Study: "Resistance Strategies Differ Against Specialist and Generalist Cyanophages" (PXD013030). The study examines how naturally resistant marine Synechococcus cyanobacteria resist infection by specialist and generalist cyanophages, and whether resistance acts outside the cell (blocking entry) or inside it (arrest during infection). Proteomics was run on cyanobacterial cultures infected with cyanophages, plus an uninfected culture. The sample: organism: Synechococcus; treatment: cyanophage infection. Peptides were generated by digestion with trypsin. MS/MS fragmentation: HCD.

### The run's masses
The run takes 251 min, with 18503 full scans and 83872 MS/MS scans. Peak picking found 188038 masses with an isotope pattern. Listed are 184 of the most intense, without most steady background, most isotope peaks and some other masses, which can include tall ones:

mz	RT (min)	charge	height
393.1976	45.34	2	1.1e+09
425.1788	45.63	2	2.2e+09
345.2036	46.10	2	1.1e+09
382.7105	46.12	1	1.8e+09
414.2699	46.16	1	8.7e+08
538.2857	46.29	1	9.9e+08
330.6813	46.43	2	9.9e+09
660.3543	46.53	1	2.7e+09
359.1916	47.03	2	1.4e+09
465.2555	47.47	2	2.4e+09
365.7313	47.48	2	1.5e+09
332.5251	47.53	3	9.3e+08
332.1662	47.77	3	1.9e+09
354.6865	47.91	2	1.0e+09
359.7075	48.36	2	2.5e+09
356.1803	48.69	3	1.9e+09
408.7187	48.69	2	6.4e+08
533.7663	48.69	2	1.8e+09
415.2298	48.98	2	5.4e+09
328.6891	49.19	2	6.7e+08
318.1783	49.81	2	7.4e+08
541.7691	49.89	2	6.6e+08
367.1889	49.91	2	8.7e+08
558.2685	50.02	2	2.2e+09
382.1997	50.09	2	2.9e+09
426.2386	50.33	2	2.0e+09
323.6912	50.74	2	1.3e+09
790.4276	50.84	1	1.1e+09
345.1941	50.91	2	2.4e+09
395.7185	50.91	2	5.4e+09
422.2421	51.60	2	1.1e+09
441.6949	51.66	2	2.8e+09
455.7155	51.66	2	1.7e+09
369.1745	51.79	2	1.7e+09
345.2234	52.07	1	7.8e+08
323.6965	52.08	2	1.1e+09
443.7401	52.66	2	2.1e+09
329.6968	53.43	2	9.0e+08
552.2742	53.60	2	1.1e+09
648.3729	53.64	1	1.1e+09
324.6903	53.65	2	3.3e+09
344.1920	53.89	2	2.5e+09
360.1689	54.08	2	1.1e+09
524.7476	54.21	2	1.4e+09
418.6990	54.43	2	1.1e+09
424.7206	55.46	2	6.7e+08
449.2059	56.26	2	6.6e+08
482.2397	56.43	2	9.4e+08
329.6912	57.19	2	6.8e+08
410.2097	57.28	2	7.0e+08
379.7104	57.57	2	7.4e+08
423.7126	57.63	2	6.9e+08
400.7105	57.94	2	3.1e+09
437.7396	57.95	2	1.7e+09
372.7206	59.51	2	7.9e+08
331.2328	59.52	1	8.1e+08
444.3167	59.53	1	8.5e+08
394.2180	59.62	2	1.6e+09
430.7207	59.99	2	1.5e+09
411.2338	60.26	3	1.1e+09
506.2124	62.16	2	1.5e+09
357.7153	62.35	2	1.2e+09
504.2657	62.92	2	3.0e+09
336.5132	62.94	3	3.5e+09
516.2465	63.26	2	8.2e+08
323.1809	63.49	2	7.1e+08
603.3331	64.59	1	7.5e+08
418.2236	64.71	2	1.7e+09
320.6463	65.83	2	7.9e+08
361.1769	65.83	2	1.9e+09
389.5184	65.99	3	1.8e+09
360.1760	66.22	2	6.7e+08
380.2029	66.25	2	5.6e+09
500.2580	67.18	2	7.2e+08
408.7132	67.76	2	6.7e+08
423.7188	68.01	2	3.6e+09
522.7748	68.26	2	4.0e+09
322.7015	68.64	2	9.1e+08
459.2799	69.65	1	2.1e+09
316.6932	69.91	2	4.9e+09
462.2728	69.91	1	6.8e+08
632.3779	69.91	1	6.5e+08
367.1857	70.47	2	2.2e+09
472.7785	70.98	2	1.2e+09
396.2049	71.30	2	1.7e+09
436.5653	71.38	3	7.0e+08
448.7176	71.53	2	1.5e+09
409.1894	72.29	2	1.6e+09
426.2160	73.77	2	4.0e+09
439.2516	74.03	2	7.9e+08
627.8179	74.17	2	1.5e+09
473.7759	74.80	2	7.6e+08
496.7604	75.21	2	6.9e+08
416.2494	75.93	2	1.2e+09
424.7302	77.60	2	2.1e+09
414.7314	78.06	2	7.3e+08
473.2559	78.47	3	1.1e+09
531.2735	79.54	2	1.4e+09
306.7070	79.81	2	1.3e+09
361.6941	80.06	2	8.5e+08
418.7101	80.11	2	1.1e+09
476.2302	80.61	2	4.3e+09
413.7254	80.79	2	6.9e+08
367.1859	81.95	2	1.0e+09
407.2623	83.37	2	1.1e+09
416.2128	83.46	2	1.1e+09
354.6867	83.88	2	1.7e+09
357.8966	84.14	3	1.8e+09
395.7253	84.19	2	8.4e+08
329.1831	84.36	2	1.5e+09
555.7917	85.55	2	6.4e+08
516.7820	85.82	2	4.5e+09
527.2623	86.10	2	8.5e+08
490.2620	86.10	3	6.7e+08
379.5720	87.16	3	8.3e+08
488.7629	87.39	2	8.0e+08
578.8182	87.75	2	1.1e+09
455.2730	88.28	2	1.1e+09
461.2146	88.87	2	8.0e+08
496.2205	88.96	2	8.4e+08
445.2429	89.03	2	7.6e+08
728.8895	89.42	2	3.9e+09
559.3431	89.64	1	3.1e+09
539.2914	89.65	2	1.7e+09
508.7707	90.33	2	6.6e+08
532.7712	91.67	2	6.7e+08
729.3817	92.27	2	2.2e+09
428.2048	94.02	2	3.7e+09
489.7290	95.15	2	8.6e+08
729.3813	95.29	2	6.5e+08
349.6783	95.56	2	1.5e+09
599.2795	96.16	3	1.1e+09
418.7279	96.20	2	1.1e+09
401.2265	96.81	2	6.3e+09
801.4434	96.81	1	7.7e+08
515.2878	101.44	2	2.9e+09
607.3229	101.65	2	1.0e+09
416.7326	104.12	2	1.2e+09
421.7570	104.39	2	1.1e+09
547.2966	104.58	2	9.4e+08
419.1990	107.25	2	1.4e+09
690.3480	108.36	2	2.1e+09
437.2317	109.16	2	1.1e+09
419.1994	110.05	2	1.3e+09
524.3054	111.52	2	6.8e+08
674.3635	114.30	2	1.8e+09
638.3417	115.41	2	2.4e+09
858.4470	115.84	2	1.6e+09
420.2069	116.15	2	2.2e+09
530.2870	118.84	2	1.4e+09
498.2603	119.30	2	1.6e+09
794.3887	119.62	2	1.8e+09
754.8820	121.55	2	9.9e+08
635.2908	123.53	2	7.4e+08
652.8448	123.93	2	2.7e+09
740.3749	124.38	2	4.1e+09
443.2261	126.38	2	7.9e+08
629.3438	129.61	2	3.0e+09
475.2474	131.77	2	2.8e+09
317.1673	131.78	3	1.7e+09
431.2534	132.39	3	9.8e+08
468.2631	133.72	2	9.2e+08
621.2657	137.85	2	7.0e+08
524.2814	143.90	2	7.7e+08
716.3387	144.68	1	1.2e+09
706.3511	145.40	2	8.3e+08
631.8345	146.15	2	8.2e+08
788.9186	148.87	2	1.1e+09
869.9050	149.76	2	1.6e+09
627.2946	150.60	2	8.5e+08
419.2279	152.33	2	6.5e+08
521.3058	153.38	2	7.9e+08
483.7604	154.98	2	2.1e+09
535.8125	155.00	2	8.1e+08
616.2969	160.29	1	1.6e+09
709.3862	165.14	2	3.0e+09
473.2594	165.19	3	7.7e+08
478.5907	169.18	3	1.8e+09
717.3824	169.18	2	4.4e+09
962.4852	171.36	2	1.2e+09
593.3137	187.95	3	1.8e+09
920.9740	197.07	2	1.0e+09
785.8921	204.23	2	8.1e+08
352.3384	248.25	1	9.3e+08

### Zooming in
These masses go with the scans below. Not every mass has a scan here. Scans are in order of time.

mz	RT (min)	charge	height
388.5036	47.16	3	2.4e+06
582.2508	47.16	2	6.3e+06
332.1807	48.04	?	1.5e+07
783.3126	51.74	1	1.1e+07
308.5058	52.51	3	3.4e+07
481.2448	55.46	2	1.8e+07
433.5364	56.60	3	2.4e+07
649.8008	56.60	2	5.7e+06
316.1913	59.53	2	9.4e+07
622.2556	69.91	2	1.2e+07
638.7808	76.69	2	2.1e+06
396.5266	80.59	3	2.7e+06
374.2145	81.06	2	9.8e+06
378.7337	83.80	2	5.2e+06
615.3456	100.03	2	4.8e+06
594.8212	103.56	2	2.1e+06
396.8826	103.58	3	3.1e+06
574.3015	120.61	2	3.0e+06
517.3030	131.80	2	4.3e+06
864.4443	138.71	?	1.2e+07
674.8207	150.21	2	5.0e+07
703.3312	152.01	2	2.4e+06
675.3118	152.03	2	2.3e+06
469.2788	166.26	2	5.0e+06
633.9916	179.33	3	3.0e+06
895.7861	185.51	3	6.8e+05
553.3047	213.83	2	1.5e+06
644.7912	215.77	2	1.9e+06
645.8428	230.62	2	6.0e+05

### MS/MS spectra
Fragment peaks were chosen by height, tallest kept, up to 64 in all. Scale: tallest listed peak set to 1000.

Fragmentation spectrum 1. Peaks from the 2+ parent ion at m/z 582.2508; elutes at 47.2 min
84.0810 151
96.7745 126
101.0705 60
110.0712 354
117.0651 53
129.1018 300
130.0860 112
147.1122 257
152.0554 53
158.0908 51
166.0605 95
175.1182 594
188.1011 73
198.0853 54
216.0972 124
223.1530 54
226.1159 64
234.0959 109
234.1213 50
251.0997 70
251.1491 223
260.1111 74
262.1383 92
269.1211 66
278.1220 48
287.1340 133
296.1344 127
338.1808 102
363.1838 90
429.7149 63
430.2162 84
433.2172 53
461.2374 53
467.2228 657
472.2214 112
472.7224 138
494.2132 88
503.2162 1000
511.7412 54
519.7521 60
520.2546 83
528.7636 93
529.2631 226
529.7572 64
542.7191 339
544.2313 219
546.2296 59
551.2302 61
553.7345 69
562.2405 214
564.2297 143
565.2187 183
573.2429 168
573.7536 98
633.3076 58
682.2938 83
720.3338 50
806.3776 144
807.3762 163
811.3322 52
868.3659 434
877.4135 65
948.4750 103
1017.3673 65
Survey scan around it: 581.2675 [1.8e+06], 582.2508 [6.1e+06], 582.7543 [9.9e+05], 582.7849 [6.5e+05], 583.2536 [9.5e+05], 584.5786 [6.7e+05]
Interpreted peaks: 147.11 is y1 +K, 262.14 is y2 +D, 363.18 is y3 +T, 868.37 is y8, 503.22 is y9^2 +H, 553.73 is y10^2 +T, 296.13 is b3 +GTH, 129.10 is y1-18, 130.09 is y1-17, 564.23 is y5-17, 494.21 is y9-18^2, 278.12 is b3-18, 573.24 is prec-18^2, 84.08 is immonium K-17, 110.07 is immonium H
Leading candidate: GTHGETSMTDK (0.99)

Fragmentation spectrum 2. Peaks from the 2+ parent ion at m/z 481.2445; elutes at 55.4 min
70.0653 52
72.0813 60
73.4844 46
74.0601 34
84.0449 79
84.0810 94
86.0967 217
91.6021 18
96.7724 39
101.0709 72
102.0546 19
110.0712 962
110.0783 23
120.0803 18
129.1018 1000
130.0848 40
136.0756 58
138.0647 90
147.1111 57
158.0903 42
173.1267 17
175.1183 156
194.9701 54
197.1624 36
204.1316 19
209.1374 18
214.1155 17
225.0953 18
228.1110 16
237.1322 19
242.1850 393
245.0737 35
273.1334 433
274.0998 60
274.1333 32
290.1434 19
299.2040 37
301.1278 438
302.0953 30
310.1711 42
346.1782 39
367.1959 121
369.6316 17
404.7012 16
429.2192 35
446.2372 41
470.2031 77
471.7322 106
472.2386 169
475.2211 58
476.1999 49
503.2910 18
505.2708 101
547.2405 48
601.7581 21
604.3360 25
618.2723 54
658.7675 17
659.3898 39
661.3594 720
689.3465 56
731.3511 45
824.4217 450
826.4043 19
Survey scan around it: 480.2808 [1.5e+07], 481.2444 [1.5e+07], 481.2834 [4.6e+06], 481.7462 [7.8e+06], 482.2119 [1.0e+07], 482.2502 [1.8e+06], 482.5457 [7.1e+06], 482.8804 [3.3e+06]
Interpreted peaks: 175.12 is y1 +R, 505.27 is y5, 604.34 is y6 +V, 661.36 is y7 +G, 824.42 is y8 +Y, 301.13 is b2 +HY, 158.09 is y1-17, 273.13 is a2, 472.24 is prec-18^2, 72.08 is immonium V, 74.06 is immonium T, 110.07 is immonium H, 136.08 is immonium Y
Leading candidate: HYGVTASAR (0.99)

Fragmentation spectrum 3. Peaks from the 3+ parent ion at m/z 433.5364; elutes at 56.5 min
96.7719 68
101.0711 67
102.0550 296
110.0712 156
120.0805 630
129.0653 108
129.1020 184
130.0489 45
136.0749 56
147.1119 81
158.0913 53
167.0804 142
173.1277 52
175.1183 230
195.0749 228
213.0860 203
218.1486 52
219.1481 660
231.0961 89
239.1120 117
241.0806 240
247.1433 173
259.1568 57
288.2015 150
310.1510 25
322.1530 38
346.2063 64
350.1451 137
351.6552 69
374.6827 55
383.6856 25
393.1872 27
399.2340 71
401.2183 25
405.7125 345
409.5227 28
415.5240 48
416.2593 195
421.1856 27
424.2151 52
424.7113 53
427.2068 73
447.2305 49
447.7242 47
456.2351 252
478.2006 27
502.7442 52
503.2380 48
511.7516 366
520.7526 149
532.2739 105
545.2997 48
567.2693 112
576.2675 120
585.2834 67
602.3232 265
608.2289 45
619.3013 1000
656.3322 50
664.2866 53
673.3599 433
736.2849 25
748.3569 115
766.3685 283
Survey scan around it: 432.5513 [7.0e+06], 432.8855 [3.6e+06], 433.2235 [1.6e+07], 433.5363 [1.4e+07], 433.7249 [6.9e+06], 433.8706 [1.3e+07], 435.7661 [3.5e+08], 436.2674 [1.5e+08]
Interpreted peaks: 175.12 is y1 +R, 288.20 is y2 +L, 416.26 is y3 +Q, 545.30 is y4 +E, 602.32 is y5 +G, 673.36 is y6 +A, 405.71 is y7^2 +H, 456.24 is y8^2 +T, 520.75 is y9^2 +E, 585.28 is y10^2 +E, 158.09 is y1-17, 399.23 is y3-17, 656.33 is y6-17, 447.23 is y8-18^2, 447.72 is y8-17^2, 511.75 is y9-18^2, 576.27 is y10-18^2, 241.08 is b2-18, 608.23 is b5-18, 736.28 is b7-18, 102.06 is a1, 231.10 is a2, 129.07 is internal AG, 239.11 is internal TH, 310.15 is internal THA, 101.07 is immonium Q, 110.07 is immonium H
Leading candidate: EEETHAGEQLR (0.99)
Likely co-fragmented peptide: VFSGEQAK [z=2] - 147.11 is y1, 218.15 is y2, 247.14 is b2, 346.21 is y3, 532.27 is y5, 619.30 is y6, 766.37 is y7

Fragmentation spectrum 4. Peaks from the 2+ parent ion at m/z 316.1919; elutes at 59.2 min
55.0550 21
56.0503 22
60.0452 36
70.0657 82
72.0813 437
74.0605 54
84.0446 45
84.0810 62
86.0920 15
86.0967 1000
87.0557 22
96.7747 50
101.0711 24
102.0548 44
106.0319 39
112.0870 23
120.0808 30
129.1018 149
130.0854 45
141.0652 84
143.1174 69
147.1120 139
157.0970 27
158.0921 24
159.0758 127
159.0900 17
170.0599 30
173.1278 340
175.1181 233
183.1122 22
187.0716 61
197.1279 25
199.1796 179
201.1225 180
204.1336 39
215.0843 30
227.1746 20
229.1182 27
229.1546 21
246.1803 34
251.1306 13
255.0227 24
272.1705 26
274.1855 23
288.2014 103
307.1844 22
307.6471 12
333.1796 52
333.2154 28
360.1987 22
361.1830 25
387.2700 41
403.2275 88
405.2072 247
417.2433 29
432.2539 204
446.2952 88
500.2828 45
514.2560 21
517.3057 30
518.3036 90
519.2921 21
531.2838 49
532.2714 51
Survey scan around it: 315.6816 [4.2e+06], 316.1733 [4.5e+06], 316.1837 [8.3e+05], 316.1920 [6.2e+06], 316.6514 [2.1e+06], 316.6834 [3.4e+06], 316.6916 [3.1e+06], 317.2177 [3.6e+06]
Interpreted peaks: 147.11 is y1 +K, 204.13 is y2 +G, 417.24 is y5 +AAA, 129.10 is y1-18, 130.09 is y1-17, 197.13 is b2-18, 74.06 is a1, 307.18 is prec-18^2, 84.08 is immonium K-17, 86.10 is immonium L/I
Leading candidate: TIAAAGK (0.30); another sequence or form (0.70)

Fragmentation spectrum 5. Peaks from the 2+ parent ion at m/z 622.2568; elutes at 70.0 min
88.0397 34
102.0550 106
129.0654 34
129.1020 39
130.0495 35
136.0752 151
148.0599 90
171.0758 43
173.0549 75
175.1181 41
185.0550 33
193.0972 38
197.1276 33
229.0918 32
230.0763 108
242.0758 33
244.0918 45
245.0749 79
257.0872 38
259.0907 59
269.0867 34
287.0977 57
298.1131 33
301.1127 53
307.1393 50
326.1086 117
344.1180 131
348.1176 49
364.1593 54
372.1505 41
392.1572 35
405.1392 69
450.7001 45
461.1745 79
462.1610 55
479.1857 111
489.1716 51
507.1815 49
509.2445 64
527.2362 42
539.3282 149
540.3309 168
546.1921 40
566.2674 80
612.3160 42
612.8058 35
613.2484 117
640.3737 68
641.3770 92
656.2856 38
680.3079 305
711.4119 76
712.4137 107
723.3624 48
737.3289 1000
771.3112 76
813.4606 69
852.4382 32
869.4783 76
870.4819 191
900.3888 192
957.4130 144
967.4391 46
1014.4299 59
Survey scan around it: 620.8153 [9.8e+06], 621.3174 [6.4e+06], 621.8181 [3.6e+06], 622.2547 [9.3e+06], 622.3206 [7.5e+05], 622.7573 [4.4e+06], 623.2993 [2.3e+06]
Interpreted peaks: none
Leading candidate: unassigned

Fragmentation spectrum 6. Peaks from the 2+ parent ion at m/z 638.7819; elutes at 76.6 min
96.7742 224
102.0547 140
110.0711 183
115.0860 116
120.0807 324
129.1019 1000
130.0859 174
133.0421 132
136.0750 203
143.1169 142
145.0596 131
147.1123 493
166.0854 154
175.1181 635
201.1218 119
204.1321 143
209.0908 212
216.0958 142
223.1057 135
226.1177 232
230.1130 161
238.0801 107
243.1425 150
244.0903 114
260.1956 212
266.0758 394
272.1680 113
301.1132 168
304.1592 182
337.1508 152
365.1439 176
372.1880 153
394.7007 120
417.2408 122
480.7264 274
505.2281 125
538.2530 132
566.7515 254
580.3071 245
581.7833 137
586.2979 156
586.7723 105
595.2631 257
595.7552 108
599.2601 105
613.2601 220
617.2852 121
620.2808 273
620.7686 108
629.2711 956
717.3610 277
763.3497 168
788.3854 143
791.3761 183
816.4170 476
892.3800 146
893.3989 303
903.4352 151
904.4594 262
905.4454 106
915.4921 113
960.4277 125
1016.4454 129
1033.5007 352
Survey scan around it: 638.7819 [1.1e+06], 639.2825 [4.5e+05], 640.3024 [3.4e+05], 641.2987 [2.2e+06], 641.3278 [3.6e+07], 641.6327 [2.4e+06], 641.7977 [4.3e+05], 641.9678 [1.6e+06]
Interpreted peaks: 175.12 is y1 +R, 304.16 is y2 +E, 417.24 is y3 +L, 580.31 is y4 +Y, 717.36 is y5 +H, 788.39 is y6 +A, 394.70 is y6^2, 903.44 is y7 +D, 480.73 is y8^2 +G, 566.75 is y10^2 +GD, 595.26 is y11^2 +G, 145.06 is b2 +SG, 244.09 is internal GDA, 102.05 is immonium E, 110.07 is immonium H, 136.08 is immonium Y
Leading candidate: SGGDGDAHYLER (0.99)

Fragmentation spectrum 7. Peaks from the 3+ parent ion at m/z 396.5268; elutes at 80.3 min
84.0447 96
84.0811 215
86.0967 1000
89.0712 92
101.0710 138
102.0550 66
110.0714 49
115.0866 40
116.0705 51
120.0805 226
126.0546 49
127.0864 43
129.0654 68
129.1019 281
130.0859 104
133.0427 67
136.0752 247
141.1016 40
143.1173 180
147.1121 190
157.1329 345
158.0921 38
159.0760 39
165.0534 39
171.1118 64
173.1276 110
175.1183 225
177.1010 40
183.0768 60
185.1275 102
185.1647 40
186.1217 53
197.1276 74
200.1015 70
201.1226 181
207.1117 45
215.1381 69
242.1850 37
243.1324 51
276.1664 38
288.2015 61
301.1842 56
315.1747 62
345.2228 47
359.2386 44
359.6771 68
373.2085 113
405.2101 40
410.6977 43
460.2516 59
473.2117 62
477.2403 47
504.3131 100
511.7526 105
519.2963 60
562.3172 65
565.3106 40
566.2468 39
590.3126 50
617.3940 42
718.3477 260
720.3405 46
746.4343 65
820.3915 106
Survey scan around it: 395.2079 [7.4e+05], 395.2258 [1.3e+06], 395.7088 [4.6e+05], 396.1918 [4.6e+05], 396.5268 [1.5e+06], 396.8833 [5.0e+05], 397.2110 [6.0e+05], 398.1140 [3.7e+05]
Interpreted peaks: 147.11 is y1 +K, 373.21 is y3 +PE, 473.21 is y7^2, 171.11 is b2 +LG, 129.10 is y1-18, 130.09 is y1-17, 143.12 is a2, 84.04 is immonium E-18, 84.08 is immonium K-17, 86.10 is immonium L/I, 101.07 is immonium Q, 102.06 is immonium E, 110.07 is immonium H, 120.08 is immonium F, 133.04 is immonium C(cam)
Leading candidate: LGAC(cam)QFHPEK with an M+1 precursor (0.40); another sequence or form (0.60)

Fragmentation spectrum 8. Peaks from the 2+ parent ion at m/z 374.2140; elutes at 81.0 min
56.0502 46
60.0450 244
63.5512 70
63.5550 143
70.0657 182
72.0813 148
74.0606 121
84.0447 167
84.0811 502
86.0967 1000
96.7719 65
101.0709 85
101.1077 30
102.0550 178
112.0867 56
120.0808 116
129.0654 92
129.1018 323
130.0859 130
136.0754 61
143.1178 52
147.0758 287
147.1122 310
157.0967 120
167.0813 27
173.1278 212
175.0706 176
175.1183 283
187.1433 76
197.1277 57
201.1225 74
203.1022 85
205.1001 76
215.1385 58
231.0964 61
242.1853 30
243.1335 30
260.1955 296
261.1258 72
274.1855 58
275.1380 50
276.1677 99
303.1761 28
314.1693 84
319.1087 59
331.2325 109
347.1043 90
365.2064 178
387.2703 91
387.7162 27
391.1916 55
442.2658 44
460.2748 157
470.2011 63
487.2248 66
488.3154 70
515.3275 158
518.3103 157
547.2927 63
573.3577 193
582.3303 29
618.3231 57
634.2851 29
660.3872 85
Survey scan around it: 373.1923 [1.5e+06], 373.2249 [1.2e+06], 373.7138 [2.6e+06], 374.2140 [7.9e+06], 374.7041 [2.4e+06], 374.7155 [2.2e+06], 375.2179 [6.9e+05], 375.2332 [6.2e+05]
Interpreted peaks: 147.11 is y1 +K, 260.20 is y2 +L, 331.23 is y3 +A, 460.27 is y4 +E, 573.36 is y5 +L, 660.39 is y6 +S, 175.07 is b2 +SS, 129.10 is y1-18, 130.09 is y1-17, 242.19 is y2-18, 442.27 is y4-18, 60.05 is a1, 147.08 is a2, 365.21 is prec-18^2, 314.17 is internal LEA, 84.04 is immonium E-18, 84.08 is immonium K-17, 86.10 is immonium L/I, 101.11 is immonium K, 102.06 is immonium E
Leading candidate: SSLEALK (0.99)

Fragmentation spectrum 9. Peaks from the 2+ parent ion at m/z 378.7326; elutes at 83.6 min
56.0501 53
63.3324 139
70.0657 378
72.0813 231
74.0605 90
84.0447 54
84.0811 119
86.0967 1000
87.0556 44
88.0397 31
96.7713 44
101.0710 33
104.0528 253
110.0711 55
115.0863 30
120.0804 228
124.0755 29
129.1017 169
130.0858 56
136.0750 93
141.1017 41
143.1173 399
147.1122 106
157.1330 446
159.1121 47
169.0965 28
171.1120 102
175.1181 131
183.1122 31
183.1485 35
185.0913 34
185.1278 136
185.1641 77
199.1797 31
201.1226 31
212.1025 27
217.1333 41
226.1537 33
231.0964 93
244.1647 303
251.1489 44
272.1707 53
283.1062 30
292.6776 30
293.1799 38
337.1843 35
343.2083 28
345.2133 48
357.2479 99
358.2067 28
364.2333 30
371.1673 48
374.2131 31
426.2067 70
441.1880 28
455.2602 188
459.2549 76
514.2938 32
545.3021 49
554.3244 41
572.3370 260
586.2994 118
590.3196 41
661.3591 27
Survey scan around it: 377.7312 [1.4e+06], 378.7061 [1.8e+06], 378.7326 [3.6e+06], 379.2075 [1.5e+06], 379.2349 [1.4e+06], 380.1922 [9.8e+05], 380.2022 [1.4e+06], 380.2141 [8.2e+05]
Interpreted peaks: 147.11 is y1 +K, 244.16 is y2 +P, 345.21 is y3 +T, 459.25 is y4 +N, 572.34 is y5 +I, 185.13 is b2 +AL, 129.10 is y1-18, 130.09 is y1-17, 226.15 is y2-18, 554.32 is y5-18, 157.13 is a2, 70.07 is immonium P, 74.06 is immonium T, 84.08 is immonium K-17, 86.10 is immonium L/I, 87.06 is immonium N
Leading candidate: ALINTPK (0.99)

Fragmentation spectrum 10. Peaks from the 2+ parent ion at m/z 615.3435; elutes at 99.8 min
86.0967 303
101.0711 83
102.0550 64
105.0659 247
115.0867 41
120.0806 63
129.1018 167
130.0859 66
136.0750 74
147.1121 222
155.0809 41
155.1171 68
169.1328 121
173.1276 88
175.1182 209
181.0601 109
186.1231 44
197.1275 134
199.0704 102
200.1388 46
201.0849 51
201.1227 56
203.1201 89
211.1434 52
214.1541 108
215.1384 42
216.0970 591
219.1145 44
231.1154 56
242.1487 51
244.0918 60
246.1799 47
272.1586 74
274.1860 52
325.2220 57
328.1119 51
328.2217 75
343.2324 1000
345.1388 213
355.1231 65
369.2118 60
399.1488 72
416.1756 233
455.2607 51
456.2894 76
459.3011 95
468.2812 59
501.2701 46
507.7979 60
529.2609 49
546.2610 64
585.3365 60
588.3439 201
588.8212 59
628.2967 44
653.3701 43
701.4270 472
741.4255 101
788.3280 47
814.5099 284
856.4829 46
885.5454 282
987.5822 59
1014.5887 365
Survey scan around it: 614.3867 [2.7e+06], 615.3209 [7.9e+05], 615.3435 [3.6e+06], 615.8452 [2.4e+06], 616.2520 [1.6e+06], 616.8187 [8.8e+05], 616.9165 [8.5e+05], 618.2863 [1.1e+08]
Interpreted peaks: 175.12 is y1 +R, 274.19 is y2 +V, 459.30 is y3 +K(cam), 588.34 is y4 +E, 701.43 is y5 +L, 814.51 is y6 +I, 885.55 is y7 +A, 1014.59 is y8 +E, 507.80 is y8^2, 216.10 is b2 +SQ, 345.14 is b3 +E, 416.18 is b4 +A, 529.26 is b5 +I, 199.07 is b2-17, 328.11 is b3-17, 399.15 is b4-17, 201.08 is internal EA, 86.10 is immonium L/I, 101.07 is immonium Q, 102.06 is immonium E
Leading candidate: SQEAILEK(cam)VR (0.75); another sequence or form (0.25)

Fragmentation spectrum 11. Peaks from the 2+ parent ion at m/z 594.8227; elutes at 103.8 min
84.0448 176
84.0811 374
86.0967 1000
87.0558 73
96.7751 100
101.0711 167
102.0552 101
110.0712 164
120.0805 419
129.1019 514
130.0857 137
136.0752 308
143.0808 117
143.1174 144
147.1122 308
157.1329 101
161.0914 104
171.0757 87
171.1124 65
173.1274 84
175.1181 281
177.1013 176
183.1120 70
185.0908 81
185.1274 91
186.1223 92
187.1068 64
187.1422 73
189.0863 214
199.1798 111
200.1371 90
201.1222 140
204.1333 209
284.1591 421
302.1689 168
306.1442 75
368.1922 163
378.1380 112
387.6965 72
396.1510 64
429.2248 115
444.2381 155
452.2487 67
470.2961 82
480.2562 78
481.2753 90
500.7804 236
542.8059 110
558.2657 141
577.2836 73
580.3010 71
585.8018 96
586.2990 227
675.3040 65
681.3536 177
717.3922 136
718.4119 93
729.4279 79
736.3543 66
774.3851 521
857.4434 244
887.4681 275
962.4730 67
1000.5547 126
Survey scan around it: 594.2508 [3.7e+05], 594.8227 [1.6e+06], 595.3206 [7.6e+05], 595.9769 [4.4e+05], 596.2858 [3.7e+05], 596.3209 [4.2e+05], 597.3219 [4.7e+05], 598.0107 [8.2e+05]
Interpreted peaks: 147.11 is y1 +K, 204.13 is y2 +G, 452.25 is y4 +TF, 580.30 is y5 +Q, 774.39 is y7 +GH, 387.70 is y7^2, 887.47 is y8 +L, 444.24 is y8^2, 1000.55 is y9 +L, 500.78 is y9^2, 189.09 is b2 +ST, 302.17 is b3 +L, 129.10 is y1-18, 130.09 is y1-17, 186.12 is y2-18, 187.11 is y2-17, 171.08 is b2-18, 284.16 is b3-18, 161.09 is a2, 143.12 is internal LG-28, 171.11 is internal LG, 306.14 is internal TFG, 84.04 is immonium Q-17, 84.08 is immonium K-17, 86.10 is immonium L/I, 101.07 is immonium Q, 110.07 is immonium H, 120.08 is immonium F
Leading candidate: STLLGHQTFGK (0.99)

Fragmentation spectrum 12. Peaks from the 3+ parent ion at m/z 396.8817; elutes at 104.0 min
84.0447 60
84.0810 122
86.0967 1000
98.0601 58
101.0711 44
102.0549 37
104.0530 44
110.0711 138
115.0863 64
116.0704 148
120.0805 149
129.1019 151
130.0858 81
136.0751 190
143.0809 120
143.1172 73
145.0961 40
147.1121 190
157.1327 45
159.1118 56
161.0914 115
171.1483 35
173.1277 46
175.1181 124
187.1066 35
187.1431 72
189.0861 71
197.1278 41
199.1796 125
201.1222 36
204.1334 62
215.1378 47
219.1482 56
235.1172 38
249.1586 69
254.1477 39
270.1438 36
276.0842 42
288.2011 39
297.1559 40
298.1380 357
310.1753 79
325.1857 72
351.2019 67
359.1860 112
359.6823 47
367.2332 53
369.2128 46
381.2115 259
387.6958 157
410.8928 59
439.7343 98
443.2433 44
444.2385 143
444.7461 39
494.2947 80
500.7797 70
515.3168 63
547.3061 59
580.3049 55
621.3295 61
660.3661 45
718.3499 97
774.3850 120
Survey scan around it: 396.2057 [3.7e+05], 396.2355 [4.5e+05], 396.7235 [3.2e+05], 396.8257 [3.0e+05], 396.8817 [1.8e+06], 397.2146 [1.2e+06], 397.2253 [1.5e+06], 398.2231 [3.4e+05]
The same neutral mass as scan 11, at another charge and at about the same time. Recurring here: that scan's b2, y1, y2, y5, y7, y7^2, y8^2 and y9^2.
Interpreted peaks: 147.11 is y1 +K, 204.13 is y2 +G, 351.20 is y3 +F, 580.30 is y5 +QT, 359.19 is y6^2 +H, 774.39 is y7 +G, 387.70 is y7^2, 444.24 is y8^2 +L, 500.78 is y9^2 +L, 189.09 is b2 +ST, 129.10 is y1-18, 130.09 is y1-17, 187.11 is y2-17, 161.09 is a2, 187.14 is internal TL-28, 197.13 is internal TL-18, 215.14 is internal TL, 84.04 is immonium Q-17, 84.08 is immonium K-17, 86.10 is immonium L/I, 101.07 is immonium Q, 110.07 is immonium H, 120.08 is immonium F
Leading candidate: STLLGHQTFGK (0.99)

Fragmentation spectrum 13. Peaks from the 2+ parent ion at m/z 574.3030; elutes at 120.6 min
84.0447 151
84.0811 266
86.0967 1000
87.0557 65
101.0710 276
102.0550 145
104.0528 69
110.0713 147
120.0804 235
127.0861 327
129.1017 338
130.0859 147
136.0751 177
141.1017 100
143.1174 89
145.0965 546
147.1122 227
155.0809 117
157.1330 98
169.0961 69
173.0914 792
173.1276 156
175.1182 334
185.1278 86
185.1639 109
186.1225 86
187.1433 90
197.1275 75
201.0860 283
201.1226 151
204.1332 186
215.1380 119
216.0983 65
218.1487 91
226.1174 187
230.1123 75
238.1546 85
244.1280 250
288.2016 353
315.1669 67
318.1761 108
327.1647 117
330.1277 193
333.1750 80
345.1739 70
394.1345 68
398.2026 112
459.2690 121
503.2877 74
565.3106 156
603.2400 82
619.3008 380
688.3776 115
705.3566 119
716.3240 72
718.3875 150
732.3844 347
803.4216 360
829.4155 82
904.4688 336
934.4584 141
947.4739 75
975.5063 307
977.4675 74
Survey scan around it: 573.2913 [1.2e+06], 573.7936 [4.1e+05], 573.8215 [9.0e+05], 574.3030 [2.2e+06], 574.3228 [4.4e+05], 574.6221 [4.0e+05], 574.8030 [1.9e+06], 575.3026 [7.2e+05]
Interpreted peaks: 175.12 is y1 +R, 288.20 is y2 +L, 619.30 is y5 +SED, 732.38 is y6 +L, 803.42 is y7 +A, 904.47 is y8 +T, 975.51 is y9 +A, 173.09 is b2 +TA, 244.13 is b3 +A, 345.17 is b4 +T, 155.08 is b2-18, 226.12 is b3-18, 327.16 is b4-18, 398.20 is b5-18, 145.10 is a2, 157.13 is internal AL-28, 173.13 is internal LS-28, 185.13 is internal AL, 201.12 is internal LS, 315.17 is internal AATA, 84.04 is immonium E-18, 86.10 is immonium L/I, 102.06 is immonium E
Leading candidate: TAATALSEDLR (0.99)

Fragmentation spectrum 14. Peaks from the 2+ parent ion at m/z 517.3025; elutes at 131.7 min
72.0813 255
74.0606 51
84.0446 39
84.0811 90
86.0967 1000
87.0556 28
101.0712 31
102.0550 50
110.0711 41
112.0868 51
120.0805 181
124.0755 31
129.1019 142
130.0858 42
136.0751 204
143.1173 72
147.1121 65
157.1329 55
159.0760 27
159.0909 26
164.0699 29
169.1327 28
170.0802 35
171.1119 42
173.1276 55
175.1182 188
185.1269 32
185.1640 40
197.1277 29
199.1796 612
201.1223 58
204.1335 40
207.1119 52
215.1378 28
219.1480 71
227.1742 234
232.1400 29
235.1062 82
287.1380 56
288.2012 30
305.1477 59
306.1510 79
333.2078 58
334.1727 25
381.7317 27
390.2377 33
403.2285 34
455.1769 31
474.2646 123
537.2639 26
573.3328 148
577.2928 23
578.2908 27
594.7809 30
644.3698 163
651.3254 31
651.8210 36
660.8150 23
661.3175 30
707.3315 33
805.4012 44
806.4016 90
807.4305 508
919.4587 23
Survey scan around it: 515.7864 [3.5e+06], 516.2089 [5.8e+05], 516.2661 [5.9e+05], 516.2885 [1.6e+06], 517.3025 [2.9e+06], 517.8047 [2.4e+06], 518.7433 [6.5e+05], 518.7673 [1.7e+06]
Interpreted peaks: 175.12 is y1 +R, 403.23 is y3 +VE, 474.26 is y4 +A, 573.33 is y5 +V, 644.37 is y6 +A, 807.43 is y7 +Y, 227.17 is b2 +LI, 390.24 is b3 +Y, 199.18 is a2, 143.12 is internal AV-28, 171.11 is internal AV, 207.11 is internal YA-28, 235.11 is internal YA, 334.17 is internal YAV, 72.08 is immonium V, 84.04 is immonium E-18, 86.10 is immonium L/I, 102.06 is immonium E, 112.09 is immonium R-17, 136.08 is immonium Y
Leading candidate: LIYAVAVER (0.99)

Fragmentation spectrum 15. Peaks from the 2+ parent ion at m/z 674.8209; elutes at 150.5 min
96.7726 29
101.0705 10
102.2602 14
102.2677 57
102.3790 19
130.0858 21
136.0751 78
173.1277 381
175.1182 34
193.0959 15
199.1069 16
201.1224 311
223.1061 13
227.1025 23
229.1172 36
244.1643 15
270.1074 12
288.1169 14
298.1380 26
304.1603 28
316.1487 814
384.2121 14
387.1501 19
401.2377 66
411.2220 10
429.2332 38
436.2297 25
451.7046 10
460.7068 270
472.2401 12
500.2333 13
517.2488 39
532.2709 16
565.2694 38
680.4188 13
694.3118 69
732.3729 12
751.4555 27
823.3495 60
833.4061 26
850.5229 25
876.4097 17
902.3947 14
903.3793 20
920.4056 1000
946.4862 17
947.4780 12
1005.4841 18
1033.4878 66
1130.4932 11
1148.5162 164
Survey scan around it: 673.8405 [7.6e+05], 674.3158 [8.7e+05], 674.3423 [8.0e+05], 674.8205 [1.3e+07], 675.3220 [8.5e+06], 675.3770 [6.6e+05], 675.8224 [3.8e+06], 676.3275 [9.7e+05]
Interpreted peaks: 175.12 is y1 +R, 436.23 is y3 +NF, 565.27 is y4 +E, 694.31 is y5 +E, 823.35 is y6 +E, 920.41 is y7 +P, 460.71 is y7^2, 1033.49 is y8 +L, 517.25 is y8^2, 1148.52 is y9 +D, 201.12 is b2 +SL, 316.15 is b3 +D, 429.23 is b4 +L, 902.39 is y7-18, 903.38 is y7-17, 451.70 is y7-18^2, 298.14 is b3-18, 411.22 is b4-18, 173.13 is a2, 401.24 is a4, 199.11 is internal PE-28, 227.10 is internal PE, 229.12 is internal LD
Leading candidate: SLDLPEEENFR (0.99)

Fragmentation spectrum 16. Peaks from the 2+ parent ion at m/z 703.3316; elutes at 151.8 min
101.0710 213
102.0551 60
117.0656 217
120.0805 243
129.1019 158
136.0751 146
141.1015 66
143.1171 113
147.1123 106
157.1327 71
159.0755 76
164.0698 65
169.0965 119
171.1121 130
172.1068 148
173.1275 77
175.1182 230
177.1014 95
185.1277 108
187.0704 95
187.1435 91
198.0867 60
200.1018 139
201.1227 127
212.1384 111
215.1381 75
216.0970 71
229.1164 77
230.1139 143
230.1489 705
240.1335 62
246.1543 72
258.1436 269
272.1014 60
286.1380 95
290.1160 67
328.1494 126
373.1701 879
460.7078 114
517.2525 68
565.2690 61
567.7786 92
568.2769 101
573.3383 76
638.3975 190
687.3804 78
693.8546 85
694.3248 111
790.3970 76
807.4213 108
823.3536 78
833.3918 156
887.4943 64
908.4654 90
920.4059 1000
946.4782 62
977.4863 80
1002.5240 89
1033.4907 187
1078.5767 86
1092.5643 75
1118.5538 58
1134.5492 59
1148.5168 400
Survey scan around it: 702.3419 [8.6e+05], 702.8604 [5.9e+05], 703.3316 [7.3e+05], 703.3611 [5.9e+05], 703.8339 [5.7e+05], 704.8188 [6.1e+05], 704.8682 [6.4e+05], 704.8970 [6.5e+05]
Compared with scan 15, this peptide measures about 57.02 Da heavier. Recurring here: scan 15's y1, y4, y6, y7, y7^2, y8, y8^2 and y9. Moved by the same mass: that scan's b2 to 258.14, b3 to 373.17.
Interpreted peaks: 175.12 is y1 +R, 565.27 is y4 +ENF, 823.35 is y6 +EE, 920.41 is y7 +P, 460.71 is y7^2, 1033.49 is y8 +L, 517.25 is y8^2, 1148.52 is y9 +D, 258.14 is b2 +(cam)-SL, 373.17 is b3 +D, 240.13 is b2-18, 117.07 is a1, 230.15 is a2, 201.12 is internal LD-28, 229.12 is internal LD, 102.06 is immonium E, 120.08 is immonium F
Leading candidate: (cam)-SLDLPEEENFR (0.55); another sequence or form (0.45)

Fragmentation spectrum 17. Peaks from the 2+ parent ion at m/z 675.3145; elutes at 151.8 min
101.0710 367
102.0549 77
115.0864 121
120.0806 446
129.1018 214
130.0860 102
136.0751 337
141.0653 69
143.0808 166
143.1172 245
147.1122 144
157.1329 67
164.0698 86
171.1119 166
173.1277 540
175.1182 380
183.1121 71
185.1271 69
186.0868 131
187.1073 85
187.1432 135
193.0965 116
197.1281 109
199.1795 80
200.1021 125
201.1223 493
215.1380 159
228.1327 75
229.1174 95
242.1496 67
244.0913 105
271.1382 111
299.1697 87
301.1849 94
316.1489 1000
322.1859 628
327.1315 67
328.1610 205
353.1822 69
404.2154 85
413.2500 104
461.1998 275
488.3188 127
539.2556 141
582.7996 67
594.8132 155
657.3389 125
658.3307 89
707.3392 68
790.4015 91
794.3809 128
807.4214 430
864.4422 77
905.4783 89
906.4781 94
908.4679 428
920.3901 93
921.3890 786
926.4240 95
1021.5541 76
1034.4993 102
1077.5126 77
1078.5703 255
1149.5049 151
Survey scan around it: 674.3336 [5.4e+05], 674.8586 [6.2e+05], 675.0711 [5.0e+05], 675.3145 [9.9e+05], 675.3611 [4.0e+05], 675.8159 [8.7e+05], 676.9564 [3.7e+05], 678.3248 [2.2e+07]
Compared with scan 15, this peptide measures about 0.99 Da heavier. The peaks in common include that scan's b2, b3 and y1. Moved by the same mass, divided by the ion's charge: that scan's y7 to 921.39, y7^2 to 461.20, y9 to 1149.50.
Interpreted peaks: 175.12 is y1 +R, 322.19 is y2 +F, 921.39 is y7, 461.20 is y7^2, 1149.50 is y9 +DL, 201.12 is b2 +SL, 316.15 is b3 +D, 183.11 is b2-18, 173.13 is a2, 229.12 is internal LD, 102.05 is immonium E, 120.08 is immonium F
Leading candidate: SLDLPEEEN(deam)FR (0.98)

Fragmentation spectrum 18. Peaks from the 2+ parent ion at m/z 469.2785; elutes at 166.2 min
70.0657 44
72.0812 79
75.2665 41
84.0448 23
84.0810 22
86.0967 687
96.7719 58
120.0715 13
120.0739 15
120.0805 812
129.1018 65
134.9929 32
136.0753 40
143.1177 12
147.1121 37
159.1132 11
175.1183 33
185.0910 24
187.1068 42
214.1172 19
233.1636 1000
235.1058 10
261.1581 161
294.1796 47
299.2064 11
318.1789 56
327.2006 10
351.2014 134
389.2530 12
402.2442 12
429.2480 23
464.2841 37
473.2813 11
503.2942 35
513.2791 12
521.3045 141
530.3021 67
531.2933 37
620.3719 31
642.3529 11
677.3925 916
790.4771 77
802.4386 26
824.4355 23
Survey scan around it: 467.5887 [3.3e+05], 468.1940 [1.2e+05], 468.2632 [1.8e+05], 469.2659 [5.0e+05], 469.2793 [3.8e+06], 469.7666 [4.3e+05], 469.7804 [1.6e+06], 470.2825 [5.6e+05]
Interpreted peaks: 147.11 is y1 +K, 294.18 is y2 +F, 351.20 is y3 +G, 464.28 is y4 +I, 521.30 is y5 +G, 620.37 is y6 +V, 677.39 is y7 +G, 790.48 is y8 +I, 261.16 is b2 +FI, 318.18 is b3 +G, 129.10 is y1-18, 233.16 is a2, 214.12 is internal GVG, 327.20 is internal IGVG, 72.08 is immonium V, 84.08 is immonium K-17, 86.10 is immonium L/I, 120.08 is immonium F
Leading candidate: FIGVGIGFK (0.99)

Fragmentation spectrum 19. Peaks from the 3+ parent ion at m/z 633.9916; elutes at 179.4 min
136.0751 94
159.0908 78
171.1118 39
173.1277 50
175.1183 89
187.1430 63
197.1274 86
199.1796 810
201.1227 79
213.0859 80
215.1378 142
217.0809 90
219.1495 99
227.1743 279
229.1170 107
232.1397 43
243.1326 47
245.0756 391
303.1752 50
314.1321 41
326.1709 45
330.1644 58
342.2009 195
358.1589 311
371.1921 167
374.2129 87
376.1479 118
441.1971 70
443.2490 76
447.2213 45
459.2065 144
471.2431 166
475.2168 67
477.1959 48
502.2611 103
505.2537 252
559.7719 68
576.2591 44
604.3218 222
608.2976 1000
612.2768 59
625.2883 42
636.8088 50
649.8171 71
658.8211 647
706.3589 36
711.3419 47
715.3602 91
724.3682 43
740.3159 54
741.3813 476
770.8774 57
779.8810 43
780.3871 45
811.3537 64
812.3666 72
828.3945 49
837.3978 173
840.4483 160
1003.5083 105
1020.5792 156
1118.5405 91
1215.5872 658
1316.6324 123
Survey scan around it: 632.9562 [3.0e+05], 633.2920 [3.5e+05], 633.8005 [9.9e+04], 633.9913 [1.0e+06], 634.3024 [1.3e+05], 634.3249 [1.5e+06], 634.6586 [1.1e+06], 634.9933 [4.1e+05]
Interpreted peaks: 175.12 is y1 +R, 232.14 is y2 +G, 303.18 is y3 +A, 374.21 is y4 +A, 505.25 is y5 +M, 604.32 is y6 +V, 741.38 is y7 +H, 371.19 is y7^2, 840.45 is y8 +V, 1003.51 is y9 +Y, 502.26 is y9^2, 1118.54 is y10 +D, 559.77 is y10^2, 1215.59 is y11 +P, 608.30 is y11^2, 1316.63 is y12 +T, 658.82 is y12^2, 715.36 is y13^2 +I, 779.88 is y14^2 +E, 837.40 is y15^2 +D, 227.17 is b2 +LL, 342.20 is b3 +D, 471.24 is b4 +E, 649.82 is y12-18^2, 706.36 is y13-18^2, 770.88 is y14-18^2, 828.39 is y15-18^2, 199.18 is a2, 443.25 is a4, 187.14 is internal IT-28, 197.13 is internal IT-18, 201.12 is internal LD-28, 213.09 is internal PD, 215.14 is internal IT, 217.08 is internal DE-28, 229.12 is internal LD, 243.13 is internal EI, 245.08 is internal DE, 314.13 is internal TPD, 358.16 is internal LDE, 376.15 is internal PDY, 459.21 is internal DEIT, 475.22 is internal PDYV, 477.20 is internal TPDY, 612.28 is internal PDYVH, 711.34 is internal PDYVHV, 136.08 is immonium Y, 780.39 is y14^2 iso1
Leading candidate: LLDEITPDYVHVMAAGR (0.99)

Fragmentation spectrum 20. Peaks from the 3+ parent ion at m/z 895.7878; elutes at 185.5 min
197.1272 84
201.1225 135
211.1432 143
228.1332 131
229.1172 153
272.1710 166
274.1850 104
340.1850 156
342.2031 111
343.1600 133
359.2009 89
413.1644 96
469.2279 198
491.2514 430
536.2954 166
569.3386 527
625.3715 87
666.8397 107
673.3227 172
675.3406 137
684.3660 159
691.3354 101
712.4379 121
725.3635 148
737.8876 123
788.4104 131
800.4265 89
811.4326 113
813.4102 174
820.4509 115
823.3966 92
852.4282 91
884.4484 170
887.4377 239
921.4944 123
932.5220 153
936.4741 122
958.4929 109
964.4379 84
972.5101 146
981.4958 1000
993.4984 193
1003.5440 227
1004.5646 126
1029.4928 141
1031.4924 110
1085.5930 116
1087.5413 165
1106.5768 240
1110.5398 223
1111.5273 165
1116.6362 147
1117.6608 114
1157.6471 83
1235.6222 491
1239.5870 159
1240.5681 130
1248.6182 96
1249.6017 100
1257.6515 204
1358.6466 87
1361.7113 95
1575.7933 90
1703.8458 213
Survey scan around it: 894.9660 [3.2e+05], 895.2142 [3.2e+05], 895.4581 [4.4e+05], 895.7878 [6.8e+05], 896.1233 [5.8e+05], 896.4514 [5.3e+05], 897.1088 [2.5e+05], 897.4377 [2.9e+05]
Interpreted peaks: 272.17 is y2 +PR, 359.20 is y3 +S, 569.34 is y5 +PI, 684.37 is y6 +D, 813.41 is y7 +E, 884.45 is y8 +A, 981.50 is y9 +P, 491.25 is y9^2, 1110.54 is y10 +E, 1239.59 is y11 +E, 725.36 is y13^2 +PL, 228.13 is b2 +LN, 343.16 is b3 +D, 823.40 is b7, 936.47 is b8 +L, 993.50 is b9 +G, 1106.58 is b10 +I, 1235.62 is b11 +E, 666.84 is b12^2 +P, 1703.85 is b15 +LEE, 852.43 is b15^2, 201.12 is internal IS, 211.14 is internal PL, 229.12 is internal DL, 340.19 is internal IEP, 413.16 is internal PAED, 469.23 is internal EPLE
Leading candidate: LNDLETHLGIEPLEEPAEDPISPR with an M+1 precursor (0.99)

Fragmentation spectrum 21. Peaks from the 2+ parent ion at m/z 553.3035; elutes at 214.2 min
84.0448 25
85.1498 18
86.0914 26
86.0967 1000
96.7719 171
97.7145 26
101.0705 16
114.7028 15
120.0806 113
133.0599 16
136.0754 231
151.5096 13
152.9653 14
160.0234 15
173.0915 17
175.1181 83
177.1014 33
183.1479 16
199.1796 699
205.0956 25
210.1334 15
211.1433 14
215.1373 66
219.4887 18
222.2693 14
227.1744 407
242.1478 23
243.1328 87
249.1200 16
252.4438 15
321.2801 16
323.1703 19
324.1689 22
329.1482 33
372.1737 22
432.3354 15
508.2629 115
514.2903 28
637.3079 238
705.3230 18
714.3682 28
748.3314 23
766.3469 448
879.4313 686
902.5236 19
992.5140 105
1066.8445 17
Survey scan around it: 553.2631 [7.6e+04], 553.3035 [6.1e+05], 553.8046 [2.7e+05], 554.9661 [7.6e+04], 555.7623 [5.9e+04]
Interpreted peaks: 175.12 is y1 +R, 508.26 is y3 +FW, 637.31 is y4 +E, 766.35 is y5 +E, 879.43 is y6 +I, 992.51 is y7 +L, 227.17 is b2 +LL, 748.33 is y5-18, 199.18 is a2, 215.14 is internal IE-28, 243.13 is internal IE, 372.17 is internal IEE, 84.04 is immonium E-18, 86.10 is immonium L/I, 120.08 is immonium F
Leading candidate: LLIEEFWR (0.99)

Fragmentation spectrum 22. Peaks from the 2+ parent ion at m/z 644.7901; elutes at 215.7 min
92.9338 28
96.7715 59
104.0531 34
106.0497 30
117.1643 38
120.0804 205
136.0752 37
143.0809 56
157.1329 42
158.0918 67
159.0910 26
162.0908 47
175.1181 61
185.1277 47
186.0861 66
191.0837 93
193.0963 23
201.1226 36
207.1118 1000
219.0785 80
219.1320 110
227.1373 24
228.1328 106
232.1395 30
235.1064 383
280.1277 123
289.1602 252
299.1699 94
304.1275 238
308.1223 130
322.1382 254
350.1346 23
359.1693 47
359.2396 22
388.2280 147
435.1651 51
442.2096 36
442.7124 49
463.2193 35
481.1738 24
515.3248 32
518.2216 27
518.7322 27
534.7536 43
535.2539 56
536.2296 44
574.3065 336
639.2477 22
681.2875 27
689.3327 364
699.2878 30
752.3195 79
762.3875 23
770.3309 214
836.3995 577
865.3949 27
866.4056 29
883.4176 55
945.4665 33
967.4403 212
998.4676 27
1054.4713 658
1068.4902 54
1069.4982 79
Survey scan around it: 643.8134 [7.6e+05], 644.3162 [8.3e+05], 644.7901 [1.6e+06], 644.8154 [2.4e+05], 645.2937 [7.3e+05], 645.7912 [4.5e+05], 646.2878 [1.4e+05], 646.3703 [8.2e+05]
Interpreted peaks: 175.12 is y1 +R, 232.14 is y2 +G, 289.16 is y3 +G, 388.23 is y4 +V, 574.31 is y5 +W, 689.33 is y6 +D, 836.40 is y7 +F, 967.44 is y8 +M, 1054.47 is y9 +S, 235.11 is b2 +SF, 322.14 is b3 +S, 158.09 is y1-17, 518.73 is y9-18^2, 304.13 is b3-18, 435.17 is b4-18, 207.11 is a2, 191.08 is internal SM-28, 219.08 is internal SM, 481.17 is internal SMFD, 104.05 is immonium M, 120.08 is immonium F, 159.09 is immonium W
Leading candidate: SFSMFDWVGGR (0.99)

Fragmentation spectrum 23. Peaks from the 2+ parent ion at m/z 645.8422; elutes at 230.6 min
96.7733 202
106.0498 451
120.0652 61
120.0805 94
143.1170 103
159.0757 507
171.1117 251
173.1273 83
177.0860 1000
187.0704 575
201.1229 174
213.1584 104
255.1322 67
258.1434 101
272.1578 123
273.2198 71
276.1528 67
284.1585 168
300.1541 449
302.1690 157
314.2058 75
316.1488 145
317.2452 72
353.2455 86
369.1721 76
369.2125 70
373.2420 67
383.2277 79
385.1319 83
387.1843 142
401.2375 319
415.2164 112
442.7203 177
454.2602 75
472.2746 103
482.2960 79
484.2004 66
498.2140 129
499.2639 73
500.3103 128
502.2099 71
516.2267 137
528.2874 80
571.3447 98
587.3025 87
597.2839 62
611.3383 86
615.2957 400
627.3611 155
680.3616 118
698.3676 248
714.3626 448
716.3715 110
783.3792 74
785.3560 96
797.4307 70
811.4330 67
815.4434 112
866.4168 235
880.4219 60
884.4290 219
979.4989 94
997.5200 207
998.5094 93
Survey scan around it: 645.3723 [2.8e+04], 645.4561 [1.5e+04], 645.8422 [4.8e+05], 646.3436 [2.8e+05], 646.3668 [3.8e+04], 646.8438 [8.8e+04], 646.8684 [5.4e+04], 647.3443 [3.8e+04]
Interpreted peaks: 106.05 is y1 +S, 177.09 is y2 +A, 276.15 is y3 +V, 187.07 is b2 +DA, 300.15 is b3 +I, 387.18 is b4 +S, 516.23 is b5 +E, 615.30 is b6 +V, 714.36 is b7 +V, 258.14 is y3-18, 472.27 is y5-18, 369.17 is b4-18, 498.21 is b5-18, 597.28 is b6-18, 783.38 is b8-18, 884.43 is b9-18, 997.52 is b10-18, 159.08 is a2, 272.16 is a3, 587.30 is a6, 143.12 is internal VA-28, 171.11 is internal VA, 173.13 is internal IS-28, 201.12 is internal IS, 213.16 is internal LV, 284.16 is internal STL-18, 302.17 is internal STL, 314.21 is internal TLV, 316.15 is internal SEV, 401.24 is internal VSTL, 415.22 is internal SEVV
Leading candidate: DAISEVVSTLVAS (0.99)

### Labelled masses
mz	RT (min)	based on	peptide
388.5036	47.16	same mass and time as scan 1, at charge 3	GTHGETSMTDK
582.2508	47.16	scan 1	GTHGETSMTDK
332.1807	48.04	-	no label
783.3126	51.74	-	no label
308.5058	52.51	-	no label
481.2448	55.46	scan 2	HYGVTASAR
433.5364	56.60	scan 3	EEETHAGEQLR
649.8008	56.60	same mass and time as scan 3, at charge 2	EEETHAGEQLR
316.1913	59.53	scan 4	TIAAAGK (only a guess)
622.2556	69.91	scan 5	no label
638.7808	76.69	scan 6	SGGDGDAHYLER
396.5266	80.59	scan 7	LGAC(cam)QFHPEK with an M+1 precursor (only a guess)
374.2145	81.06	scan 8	SSLEALK
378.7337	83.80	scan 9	ALINTPK
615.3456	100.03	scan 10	SQEAILEK(cam)VR (uncertain)
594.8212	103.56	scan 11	STLLGHQTFGK
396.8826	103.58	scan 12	STLLGHQTFGK
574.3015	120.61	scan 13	TAATALSEDLR
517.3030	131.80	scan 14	LIYAVAVER
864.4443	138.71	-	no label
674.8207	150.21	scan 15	SLDLPEEENFR
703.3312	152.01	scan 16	(cam)-SLDLPEEENFR (uncertain)
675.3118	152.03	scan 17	SLDLPEEEN(deam)FR
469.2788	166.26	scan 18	FIGVGIGFK
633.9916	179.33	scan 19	LLDEITPDYVHVMAAGR
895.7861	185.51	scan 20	LNDLETHLGIEPLEEPAEDPISPR with an M+1 precursor
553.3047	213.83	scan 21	LLIEEFWR
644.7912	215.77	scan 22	SFSMFDWVGGR
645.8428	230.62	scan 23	DAISEVVSTLVAS